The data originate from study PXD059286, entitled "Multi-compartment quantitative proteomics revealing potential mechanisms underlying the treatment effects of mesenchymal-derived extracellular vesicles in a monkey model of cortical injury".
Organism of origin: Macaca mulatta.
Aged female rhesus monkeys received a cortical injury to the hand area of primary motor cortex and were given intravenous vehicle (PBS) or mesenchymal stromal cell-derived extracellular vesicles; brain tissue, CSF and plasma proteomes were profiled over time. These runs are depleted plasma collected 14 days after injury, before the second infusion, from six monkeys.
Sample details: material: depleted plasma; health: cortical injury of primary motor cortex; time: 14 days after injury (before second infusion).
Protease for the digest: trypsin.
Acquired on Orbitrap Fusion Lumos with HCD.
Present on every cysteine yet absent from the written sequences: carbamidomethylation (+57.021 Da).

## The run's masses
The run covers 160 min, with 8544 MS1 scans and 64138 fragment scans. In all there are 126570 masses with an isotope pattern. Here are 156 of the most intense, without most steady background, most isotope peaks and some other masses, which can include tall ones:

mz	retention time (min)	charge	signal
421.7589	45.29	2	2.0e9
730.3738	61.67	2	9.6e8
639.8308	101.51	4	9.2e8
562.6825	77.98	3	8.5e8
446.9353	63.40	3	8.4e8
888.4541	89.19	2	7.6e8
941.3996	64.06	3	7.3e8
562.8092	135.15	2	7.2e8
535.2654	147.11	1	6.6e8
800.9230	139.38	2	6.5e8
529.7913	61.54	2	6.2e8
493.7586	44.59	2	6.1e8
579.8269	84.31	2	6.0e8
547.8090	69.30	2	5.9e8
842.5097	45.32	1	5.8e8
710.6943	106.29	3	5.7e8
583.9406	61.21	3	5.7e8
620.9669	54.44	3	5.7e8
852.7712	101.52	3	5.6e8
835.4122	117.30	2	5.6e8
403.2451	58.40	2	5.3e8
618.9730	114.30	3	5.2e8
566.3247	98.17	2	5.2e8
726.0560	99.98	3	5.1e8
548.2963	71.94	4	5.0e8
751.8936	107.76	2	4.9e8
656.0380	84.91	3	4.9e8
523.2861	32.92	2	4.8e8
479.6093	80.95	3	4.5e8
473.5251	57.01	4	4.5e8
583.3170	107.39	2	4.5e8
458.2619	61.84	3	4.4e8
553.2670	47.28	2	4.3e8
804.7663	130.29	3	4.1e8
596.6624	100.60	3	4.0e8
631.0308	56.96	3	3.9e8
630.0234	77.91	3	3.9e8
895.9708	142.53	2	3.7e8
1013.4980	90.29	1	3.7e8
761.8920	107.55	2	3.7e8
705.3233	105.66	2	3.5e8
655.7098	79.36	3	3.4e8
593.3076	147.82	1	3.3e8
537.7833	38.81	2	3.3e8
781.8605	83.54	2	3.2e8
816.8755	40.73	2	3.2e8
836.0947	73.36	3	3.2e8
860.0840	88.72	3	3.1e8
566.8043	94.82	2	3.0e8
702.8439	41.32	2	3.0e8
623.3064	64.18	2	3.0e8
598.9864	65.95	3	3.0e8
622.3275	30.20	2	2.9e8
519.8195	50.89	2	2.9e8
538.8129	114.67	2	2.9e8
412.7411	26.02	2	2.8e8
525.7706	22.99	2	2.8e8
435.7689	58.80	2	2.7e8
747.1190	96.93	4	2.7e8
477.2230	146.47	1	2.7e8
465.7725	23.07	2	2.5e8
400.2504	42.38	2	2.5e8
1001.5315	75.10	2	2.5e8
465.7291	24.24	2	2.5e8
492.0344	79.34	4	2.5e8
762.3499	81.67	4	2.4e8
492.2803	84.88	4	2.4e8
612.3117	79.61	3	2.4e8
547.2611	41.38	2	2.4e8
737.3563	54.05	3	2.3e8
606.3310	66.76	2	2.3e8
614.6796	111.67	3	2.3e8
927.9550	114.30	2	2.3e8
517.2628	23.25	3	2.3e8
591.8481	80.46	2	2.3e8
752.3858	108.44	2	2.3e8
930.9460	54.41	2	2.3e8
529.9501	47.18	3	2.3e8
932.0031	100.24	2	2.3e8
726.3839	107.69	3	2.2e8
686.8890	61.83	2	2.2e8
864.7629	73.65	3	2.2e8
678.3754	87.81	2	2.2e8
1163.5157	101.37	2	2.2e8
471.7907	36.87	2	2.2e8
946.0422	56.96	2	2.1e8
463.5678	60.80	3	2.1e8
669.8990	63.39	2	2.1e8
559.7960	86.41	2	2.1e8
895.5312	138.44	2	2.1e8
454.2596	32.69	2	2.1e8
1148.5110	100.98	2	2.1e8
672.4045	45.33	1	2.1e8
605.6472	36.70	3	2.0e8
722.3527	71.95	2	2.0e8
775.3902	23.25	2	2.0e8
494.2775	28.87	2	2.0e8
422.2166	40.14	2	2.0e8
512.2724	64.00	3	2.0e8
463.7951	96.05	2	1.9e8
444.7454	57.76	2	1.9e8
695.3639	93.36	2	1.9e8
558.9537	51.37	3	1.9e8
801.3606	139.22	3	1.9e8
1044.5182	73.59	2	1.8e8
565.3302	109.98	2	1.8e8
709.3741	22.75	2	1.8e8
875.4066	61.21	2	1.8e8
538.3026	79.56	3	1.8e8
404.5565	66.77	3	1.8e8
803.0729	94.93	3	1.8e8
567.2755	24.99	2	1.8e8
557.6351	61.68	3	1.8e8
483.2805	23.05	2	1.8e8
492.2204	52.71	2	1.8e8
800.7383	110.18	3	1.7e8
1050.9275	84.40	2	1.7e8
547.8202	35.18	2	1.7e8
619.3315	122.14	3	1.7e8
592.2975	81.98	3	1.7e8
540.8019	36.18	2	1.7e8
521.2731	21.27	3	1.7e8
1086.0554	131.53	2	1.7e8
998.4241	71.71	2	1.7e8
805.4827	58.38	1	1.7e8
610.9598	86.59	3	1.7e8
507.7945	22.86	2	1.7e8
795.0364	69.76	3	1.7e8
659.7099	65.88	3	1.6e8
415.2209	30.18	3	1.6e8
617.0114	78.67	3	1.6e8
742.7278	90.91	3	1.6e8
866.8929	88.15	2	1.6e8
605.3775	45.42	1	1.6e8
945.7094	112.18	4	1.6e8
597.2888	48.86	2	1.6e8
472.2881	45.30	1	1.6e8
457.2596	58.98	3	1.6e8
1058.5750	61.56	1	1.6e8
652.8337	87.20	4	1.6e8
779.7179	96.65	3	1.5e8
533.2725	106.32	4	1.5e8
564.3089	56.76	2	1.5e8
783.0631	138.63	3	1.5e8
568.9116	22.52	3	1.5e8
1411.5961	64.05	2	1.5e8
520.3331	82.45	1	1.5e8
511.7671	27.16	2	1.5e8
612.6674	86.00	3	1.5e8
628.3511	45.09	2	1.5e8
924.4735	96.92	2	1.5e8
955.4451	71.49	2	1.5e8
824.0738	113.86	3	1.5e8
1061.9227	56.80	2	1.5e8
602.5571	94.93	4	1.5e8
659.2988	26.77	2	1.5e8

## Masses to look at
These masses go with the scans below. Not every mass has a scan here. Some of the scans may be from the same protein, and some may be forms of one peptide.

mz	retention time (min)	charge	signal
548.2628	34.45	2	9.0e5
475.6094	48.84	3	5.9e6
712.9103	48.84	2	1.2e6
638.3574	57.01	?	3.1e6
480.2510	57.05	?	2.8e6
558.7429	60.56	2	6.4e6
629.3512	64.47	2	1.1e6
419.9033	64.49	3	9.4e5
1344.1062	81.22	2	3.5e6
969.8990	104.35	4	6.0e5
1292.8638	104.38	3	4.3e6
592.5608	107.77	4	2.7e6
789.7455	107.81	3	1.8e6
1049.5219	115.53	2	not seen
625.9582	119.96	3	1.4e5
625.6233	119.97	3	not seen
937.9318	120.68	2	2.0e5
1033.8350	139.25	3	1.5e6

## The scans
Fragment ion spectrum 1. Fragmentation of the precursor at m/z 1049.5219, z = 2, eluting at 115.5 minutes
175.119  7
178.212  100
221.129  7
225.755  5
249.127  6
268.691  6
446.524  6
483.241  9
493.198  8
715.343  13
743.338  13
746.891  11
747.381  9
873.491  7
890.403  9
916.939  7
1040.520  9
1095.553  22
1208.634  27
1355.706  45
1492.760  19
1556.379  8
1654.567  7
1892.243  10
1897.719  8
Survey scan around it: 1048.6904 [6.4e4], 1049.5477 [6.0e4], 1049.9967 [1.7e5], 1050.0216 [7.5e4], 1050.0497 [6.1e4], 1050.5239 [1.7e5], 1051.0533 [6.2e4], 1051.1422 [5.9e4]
Marked peaks:
mz,ion
175.119,y1
483.241,y4
1095.553,y9
1208.634,y10
1355.706,y11
1492.760,y12
746.891,y12++
493.198,b4
743.338,b6
890.403,b7
916.939,y15-NH3++
221.129,a2
715.343,a6
1040.520,precursor-H2O++
Candidate: TFEDLHFLEELQLGHNR
Confidence: confident, 99%
Source protein: Insulin-like growth factor-binding protein complex acid labile subunit (IGFALS, F6Y7Q4)

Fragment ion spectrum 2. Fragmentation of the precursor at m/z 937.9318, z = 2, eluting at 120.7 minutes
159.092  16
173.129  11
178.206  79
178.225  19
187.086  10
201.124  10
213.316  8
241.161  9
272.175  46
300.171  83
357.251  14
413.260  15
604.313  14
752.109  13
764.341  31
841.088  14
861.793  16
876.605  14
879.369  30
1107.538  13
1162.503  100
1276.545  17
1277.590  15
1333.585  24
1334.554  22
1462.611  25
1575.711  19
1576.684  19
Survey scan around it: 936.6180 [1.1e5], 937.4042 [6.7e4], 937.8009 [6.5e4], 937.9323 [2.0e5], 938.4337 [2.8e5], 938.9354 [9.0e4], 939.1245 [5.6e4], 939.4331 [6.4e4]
Marked peaks:
mz,ion
357.251,y3
604.313,y5
764.341,y6
879.369,y7
1162.503,y9
1276.545,y10
1333.585,y11
1462.611,y12
1575.711,y13
300.171,b2
413.260,b3
272.175,a2
159.092,imm W
Candidate: LWLEGNPWDCSCPLK
Confidence: confident, 99%
Source protein: Insulin-like growth factor-binding protein complex acid labile subunit (IGFALS, F6Y7Q4)

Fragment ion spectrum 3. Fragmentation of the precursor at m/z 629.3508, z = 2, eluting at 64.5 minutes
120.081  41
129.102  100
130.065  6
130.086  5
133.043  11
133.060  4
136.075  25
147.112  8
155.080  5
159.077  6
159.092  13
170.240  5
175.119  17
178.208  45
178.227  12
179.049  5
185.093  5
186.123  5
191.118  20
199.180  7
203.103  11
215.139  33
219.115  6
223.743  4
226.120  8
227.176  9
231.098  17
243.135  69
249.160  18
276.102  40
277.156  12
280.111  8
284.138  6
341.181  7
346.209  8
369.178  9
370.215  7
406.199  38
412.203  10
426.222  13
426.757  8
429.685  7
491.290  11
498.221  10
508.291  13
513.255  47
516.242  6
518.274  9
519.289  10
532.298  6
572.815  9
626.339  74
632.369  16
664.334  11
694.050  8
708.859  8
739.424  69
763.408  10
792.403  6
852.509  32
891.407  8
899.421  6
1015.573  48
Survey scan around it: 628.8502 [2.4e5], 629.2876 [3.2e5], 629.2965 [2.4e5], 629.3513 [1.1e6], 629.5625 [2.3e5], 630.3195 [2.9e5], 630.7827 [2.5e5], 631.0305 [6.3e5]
Marked peaks:
mz,ion
175.119,y1
426.222,y3
513.255,y4
626.339,y5
739.424,y6
370.215,y6++
852.509,y7
426.757,y7++
1015.573,y8
508.291,y8++
572.815,y9++
243.135,b2
406.199,b3
632.369,b5
215.139,a2
199.180,internal-LL-CO
227.176,internal-LL
249.160,internal-YL-CO
277.156,internal-YL
136.075,imm Y
Candidate: LEYLLLSHNR
Confidence: confident, 99%
Source protein: Insulin-like growth factor-binding protein complex acid labile subunit (IGFALS, F6Y7Q4)

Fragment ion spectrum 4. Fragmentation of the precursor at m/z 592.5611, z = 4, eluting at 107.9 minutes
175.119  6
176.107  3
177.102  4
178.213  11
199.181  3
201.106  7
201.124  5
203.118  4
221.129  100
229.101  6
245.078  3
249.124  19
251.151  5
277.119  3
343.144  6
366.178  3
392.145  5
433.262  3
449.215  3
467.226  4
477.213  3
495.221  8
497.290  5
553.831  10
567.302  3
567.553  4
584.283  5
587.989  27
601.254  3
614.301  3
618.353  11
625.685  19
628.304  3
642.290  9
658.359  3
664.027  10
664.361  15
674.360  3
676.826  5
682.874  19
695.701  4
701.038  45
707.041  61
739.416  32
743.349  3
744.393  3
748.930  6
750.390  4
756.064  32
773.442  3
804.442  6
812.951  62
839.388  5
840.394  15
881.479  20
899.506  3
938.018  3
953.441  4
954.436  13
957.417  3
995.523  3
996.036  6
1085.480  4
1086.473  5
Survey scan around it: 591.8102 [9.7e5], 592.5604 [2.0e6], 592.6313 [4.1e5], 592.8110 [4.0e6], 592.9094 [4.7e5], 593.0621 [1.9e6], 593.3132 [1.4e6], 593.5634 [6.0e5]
Marked peaks:
mz,ion
175.119,y1
433.262,y7++
497.290,y8++
553.831,y9++
618.353,y10++
682.874,y11++
739.416,y12++
812.951,y13++
881.479,y14++
587.989,y14+++
938.018,y15++
625.685,y15+++
664.027,y16+++
707.041,y17+++
756.064,y18+++
567.302,y18++++
249.124,b2
674.360,y11-NH3++
804.442,y13-NH3++
221.129,a2
245.078,internal-ED
251.151,internal-LH
277.119,internal-FE
366.178,internal-DLH
392.145,internal-FED
495.221,internal-EDLH
567.553,y18++++ M+1
664.361,y16+++ M+1
Candidate: TFEDLHFLEELQLGHNRIR
Confidence: confident, 99%
Source protein: Insulin-like growth factor-binding protein complex acid labile subunit (IGFALS, F6Y7Q4)

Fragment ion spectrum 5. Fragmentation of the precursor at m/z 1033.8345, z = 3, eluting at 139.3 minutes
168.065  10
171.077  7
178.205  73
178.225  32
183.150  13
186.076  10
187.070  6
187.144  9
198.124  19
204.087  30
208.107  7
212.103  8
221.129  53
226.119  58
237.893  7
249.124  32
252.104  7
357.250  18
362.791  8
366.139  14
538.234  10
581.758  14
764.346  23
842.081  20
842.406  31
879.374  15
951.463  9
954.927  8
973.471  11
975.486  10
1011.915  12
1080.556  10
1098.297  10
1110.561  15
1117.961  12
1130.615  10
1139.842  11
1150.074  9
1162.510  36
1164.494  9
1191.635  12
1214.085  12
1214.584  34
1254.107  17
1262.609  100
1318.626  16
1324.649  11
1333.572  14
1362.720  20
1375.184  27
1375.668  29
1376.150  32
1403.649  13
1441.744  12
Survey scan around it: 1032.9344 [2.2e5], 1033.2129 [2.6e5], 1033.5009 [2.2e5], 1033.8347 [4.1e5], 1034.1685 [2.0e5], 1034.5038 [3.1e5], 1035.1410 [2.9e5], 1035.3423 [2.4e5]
Marked peaks:
mz,ion
357.250,y3
764.346,y6
879.374,y7
1162.510,y9
581.758,y9++
1333.572,y11
1214.085,y20++
1262.609,y21++
1375.184,y23++
249.124,b2
1110.561,b19++
1254.107,y21-NH3++
221.129,a2
1214.584,y20++ M+1
Candidate: TFTPQPPGLERLWLEGNPWDCSCPLK selected as M+1
Confidence: probable, 90%
Source protein: Insulin-like growth factor-binding protein complex acid labile subunit (IGFALS, F6Y7Q4)

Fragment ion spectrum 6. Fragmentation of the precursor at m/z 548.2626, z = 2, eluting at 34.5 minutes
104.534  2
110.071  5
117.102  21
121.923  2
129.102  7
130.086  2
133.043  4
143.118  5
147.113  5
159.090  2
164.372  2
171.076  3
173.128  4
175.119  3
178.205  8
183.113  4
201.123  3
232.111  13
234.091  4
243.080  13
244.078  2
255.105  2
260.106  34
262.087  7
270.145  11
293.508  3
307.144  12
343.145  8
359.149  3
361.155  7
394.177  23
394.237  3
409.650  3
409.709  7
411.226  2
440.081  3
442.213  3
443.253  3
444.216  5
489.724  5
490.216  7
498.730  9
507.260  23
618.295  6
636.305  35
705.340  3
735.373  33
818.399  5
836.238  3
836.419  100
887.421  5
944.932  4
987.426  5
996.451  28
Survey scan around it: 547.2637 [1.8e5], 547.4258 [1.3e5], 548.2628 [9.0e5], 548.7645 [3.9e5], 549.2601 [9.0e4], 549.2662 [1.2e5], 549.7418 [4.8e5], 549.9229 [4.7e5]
Marked peaks:
mz,ion
147.113,y1
307.144,y2
394.177,y3
507.260,y4
636.305,y5
735.373,y6
836.419,y7
996.451,y8
498.730,y8++
260.106,b2
361.155,b3
129.102,y1-H2O
130.086,y1-NH3
618.295,y5-H2O
409.709,y7-H2O++
489.724,y8-H2O++
490.216,y8-NH3++
343.145,b3-H2O
442.213,b4-H2O
232.111,a2
173.128,internal-TV-CO
183.113,internal-TV-H2O
201.123,internal-TV
234.091,internal-CT-CO
244.078,internal-CT-H2O
262.087,internal-CT
443.253,internal-TVEL
133.043,imm C(cam)
Candidate: VCTVELSCK
Confidence: confident, 99%
Source protein: Proteoglycan 4 (PRG4, A0A1D5Q058)

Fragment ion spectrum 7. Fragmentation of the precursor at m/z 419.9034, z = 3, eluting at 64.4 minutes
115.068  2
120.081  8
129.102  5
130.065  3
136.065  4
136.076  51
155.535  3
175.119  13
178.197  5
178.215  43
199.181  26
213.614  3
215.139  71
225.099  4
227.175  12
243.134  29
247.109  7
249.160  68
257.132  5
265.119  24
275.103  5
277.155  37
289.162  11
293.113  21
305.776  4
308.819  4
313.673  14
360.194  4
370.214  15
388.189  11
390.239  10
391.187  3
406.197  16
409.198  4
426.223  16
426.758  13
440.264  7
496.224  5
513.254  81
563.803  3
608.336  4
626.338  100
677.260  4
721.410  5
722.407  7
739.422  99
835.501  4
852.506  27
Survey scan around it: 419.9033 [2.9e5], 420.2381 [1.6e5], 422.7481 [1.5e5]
Same neutral mass as scan 3, at another charge and at about the same time. The peaks in common include that scan's y1, y3, y4, y5, y6, y6++, y7 and y7++.
Marked peaks:
mz,ion
175.119,y1
289.162,y2
426.223,y3
213.614,y3++
513.254,y4
257.132,y4++
626.338,y5
313.673,y5++
739.422,y6
370.214,y6++
852.506,y7
426.758,y7++
243.134,b2
406.197,b3
409.198,y3-NH3
496.224,y4-NH3
721.410,y6-H2O
563.803,y9-H2O++
388.189,b3-H2O
215.139,a2
199.181,internal-LL-CO
225.099,internal-SH
227.175,internal-LL
249.160,internal-YL-CO
265.119,internal-EY-CO
275.103,internal-EY-H2O
277.155,internal-YL
293.113,internal-EY
390.239,internal-YLL
136.076,imm Y
Candidate: LEYLLLSHNR
Confidence: confident, 99%
Source protein: Insulin-like growth factor-binding protein complex acid labile subunit (IGFALS, F6Y7Q4)

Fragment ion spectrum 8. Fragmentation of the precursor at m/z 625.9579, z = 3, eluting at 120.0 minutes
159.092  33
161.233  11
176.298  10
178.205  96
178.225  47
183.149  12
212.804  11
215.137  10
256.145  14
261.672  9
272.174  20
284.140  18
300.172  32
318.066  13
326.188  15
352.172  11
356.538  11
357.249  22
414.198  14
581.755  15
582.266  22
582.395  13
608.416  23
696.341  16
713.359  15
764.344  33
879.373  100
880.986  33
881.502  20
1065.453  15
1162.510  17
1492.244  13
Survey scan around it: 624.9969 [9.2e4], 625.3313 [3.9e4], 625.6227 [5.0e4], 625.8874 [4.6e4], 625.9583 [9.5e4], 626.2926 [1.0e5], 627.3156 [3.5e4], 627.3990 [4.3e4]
Marked peaks:
mz,ion
357.249,y3
764.344,y6
879.373,y7
1065.453,y8
1162.510,y9
581.755,y9++
300.172,b2
713.359,b6
696.341,b6-NH3
272.174,a2
256.145,internal-PW-CO
284.140,internal-PW
414.198,internal-LEGN
159.092,imm W
Candidate: LWLEGNPWDCSCPLK selected as M+1
Confidence: probable, 90%
Source protein: Insulin-like growth factor-binding protein complex acid labile subunit (IGFALS, F6Y7Q4)

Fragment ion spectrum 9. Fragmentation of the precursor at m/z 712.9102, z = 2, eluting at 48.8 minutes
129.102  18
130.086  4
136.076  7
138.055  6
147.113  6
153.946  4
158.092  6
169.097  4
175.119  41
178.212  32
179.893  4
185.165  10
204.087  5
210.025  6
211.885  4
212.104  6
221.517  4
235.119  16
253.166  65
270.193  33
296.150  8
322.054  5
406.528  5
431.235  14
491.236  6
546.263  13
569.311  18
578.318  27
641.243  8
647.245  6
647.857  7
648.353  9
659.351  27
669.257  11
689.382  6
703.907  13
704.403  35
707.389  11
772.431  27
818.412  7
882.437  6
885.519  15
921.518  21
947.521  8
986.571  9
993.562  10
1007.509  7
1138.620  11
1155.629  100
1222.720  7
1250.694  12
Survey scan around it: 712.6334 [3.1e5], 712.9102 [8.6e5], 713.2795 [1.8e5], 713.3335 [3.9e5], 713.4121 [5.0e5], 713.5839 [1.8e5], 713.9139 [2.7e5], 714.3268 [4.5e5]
Marked peaks:
mz,ion
175.119,y1
921.518,y9
1155.629,y11
578.318,y11++
270.193,b2
993.562,b9
569.311,b11++
1250.694,b12
158.092,y1-NH3
647.857,y12-NH3++
253.166,b2-NH3
703.907,precursor-H2O++
704.403,precursor-NH3++
235.119,internal-PH
648.353,y12-NH3++ M+1
Candidate: IRPHTFAGLSGLR
Confidence: probable, 90%
Source protein: Insulin-like growth factor-binding protein complex acid labile subunit (IGFALS, F6Y7Q4)

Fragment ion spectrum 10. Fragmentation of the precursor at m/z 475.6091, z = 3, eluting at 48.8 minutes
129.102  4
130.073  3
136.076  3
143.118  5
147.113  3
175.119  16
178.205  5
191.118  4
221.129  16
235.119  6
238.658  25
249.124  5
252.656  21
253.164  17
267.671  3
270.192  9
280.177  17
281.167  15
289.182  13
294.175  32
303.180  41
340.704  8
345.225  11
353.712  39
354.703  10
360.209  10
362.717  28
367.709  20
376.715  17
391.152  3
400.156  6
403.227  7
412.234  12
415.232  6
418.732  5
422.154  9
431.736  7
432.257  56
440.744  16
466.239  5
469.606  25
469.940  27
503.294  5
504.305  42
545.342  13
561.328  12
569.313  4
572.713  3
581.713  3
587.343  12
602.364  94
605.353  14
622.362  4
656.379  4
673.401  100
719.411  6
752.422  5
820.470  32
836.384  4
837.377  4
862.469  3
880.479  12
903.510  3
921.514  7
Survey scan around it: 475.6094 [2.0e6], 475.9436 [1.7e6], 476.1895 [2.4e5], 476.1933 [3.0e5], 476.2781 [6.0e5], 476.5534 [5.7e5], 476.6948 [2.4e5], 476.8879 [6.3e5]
Same neutral mass as scan 9, at another charge and at about the same time. Shared peaks include scan 9's b2, b11++, y1 and y9.
Marked peaks:
mz,ion
175.119,y1
345.225,y3
432.257,y4
545.342,y5
602.364,y6
673.401,y7
820.470,y8
921.514,y9
270.192,b2
504.305,b4
252.656,b4++
605.353,b5
303.180,b5++
752.422,b6
376.715,b6++
412.234,b7++
880.479,b8
440.744,b8++
569.313,b11++
415.232,y4-NH3
903.510,y9-H2O
253.164,b2-NH3
587.343,b5-H2O
294.175,b5-H2O++
367.709,b6-H2O++
403.227,b7-H2O++
862.469,b8-H2O
431.736,b8-H2O++
469.606,precursor-H2O+++
221.129,internal-TF-CO
235.119,internal-PH
249.124,internal-TF
469.940,precursor-H2O+++ M+1
Candidate: IRPHTFAGLSGLR
Confidence: confident, 99%
Source protein: Insulin-like growth factor-binding protein complex acid labile subunit (IGFALS, F6Y7Q4)

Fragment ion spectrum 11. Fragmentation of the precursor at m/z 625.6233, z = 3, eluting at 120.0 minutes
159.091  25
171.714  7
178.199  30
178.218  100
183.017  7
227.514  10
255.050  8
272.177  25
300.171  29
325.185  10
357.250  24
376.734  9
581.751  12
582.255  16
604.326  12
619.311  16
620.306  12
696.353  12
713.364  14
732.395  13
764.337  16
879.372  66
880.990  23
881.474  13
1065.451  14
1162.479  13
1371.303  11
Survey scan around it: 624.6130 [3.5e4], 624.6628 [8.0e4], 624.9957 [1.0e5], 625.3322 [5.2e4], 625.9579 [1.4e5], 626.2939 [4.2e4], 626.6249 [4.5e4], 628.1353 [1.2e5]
The same neutral mass as scan 2, in a different charge state. The peaks in common include scan 2's b2, y3, y6 and y7.
Marked peaks:
mz,ion
357.250,y3
764.337,y6
879.372,y7
1065.451,y8
581.751,y9++
300.171,b2
713.364,b6
272.177,a2
159.091,imm W
582.255,y9++ M+1
Candidate: LWLEGNPWDCSCPLK
Confidence: probable, 90%
Source protein: Insulin-like growth factor-binding protein complex acid labile subunit (IGFALS, F6Y7Q4)

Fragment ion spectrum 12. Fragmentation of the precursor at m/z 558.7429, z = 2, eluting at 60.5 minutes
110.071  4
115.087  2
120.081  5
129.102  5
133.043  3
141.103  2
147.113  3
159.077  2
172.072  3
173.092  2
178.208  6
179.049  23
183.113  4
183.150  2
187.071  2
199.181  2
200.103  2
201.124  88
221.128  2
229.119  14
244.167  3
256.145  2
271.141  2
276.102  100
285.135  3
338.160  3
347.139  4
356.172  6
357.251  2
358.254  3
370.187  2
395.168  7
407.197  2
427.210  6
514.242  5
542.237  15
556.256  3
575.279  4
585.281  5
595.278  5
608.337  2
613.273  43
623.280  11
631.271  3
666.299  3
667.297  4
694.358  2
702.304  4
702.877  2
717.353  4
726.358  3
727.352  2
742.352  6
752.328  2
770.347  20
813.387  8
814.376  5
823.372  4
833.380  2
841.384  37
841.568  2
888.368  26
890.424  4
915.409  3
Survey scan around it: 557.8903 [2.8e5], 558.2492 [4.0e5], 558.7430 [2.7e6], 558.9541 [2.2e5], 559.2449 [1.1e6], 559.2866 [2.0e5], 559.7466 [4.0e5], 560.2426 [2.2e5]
Marked peaks:
mz,ion
179.049,y1
276.102,y2
347.139,y3
631.271,y5
702.304,y6
888.368,y8
229.119,b2
623.280,b6
770.347,b7
841.384,b8
823.372,b8-H2O
201.124,a2
742.352,a7
813.387,a8
159.077,internal-GE-CO
187.071,internal-GE
285.135,internal-HF
356.172,internal-AHF
395.168,internal-GEAH
427.210,internal-AHFA
110.071,imm H
120.081,imm F
133.043,imm C(cam)
Candidate: DLGEAHFAPC
Confidence: confident, 99%
Source protein: Insulin-like growth factor-binding protein complex acid labile subunit (IGFALS, F6Y7Q4)

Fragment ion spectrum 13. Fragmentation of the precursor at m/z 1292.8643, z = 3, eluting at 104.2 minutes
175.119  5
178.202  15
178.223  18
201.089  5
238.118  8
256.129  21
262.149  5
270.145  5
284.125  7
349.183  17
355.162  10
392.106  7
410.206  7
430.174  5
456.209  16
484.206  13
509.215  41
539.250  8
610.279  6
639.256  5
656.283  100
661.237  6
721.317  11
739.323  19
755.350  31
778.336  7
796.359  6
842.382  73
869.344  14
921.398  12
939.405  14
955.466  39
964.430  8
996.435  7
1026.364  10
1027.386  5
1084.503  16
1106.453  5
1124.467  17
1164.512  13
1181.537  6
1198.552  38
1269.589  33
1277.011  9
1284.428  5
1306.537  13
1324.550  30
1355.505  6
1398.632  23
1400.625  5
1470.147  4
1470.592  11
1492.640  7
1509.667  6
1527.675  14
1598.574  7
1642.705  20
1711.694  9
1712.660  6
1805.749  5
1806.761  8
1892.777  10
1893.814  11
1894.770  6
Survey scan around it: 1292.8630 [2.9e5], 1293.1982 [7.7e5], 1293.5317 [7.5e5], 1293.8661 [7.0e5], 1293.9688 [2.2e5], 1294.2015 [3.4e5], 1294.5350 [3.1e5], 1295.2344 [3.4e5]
Marked peaks:
mz,ion
175.119,y1
262.149,y2
349.183,y3
509.215,y4
656.283,y5
755.350,y6
842.382,y7
955.466,y8
1084.503,y9
1198.552,y10
1269.589,y11
1398.632,y12
1527.675,y13
1642.705,y14
1805.749,y15
1892.777,y16
1277.011,y22++
201.089,b2
355.162,b4
456.209,b5
610.279,b7
739.323,b8
939.405,b10
996.435,b11
1164.512,b13
1324.550,b14
1492.640,b16
639.256,y5-NH3
1181.537,y10-NH3
1509.667,y13-H2O
1894.770,y35-NH3++
721.317,b8-H2O
921.398,b10-H2O
1306.537,b14-H2O
1806.761,b19-H2O
270.145,a3
238.118,internal-PGT-H2O
256.129,internal-PGT
284.125,internal-EPG
392.106,internal-CAC
410.206,internal-PGTPG
430.174,internal-CPAT
484.206,internal-PGEAE
539.250,internal-PGTPGE
Candidate: AEPGTPGEAEGPACPATCACSYDEEANELSVFCSSR
Confidence: confident, 99%
Source protein: Insulin-like growth factor-binding protein complex acid labile subunit (IGFALS, F6Y7Q4)

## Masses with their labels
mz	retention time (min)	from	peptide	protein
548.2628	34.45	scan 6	VCTVELSCK	PRG4
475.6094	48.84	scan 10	IRPHTFAGLSGLR	IGFALS
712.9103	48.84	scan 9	IRPHTFAGLSGLR	IGFALS
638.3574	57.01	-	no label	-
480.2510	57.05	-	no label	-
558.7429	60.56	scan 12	DLGEAHFAPC	IGFALS
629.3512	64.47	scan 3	LEYLLLSHNR	IGFALS
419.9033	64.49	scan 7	LEYLLLSHNR	IGFALS
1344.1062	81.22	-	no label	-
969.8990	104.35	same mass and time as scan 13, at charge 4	AEPGTPGEAEGPACPATCACSYDEEANELSVFCSSR	IGFALS
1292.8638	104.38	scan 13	AEPGTPGEAEGPACPATCACSYDEEANELSVFCSSR	IGFALS
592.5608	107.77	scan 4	TFEDLHFLEELQLGHNRIR	IGFALS
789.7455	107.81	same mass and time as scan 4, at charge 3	TFEDLHFLEELQLGHNRIR	IGFALS
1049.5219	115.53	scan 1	TFEDLHFLEELQLGHNR	IGFALS
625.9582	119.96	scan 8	LWLEGNPWDCSCPLK selected as M+1	IGFALS
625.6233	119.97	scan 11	LWLEGNPWDCSCPLK	IGFALS
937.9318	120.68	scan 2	LWLEGNPWDCSCPLK	IGFALS
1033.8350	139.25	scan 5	TFTPQPPGLERLWLEGNPWDCSCPLK selected as M+1	IGFALS

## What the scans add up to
- Scans 1, 2, 3, 4, 5, 7, 8, 9, 10, 11, 12 and 13: 8 peptides of Insulin-like growth factor-binding protein complex acid labile subunit (IGFALS, F6Y7Q4). These scans cover residues 26-61, 307-325, 399-411, 458-467, 518-543 and 594-603 of its 603 residues.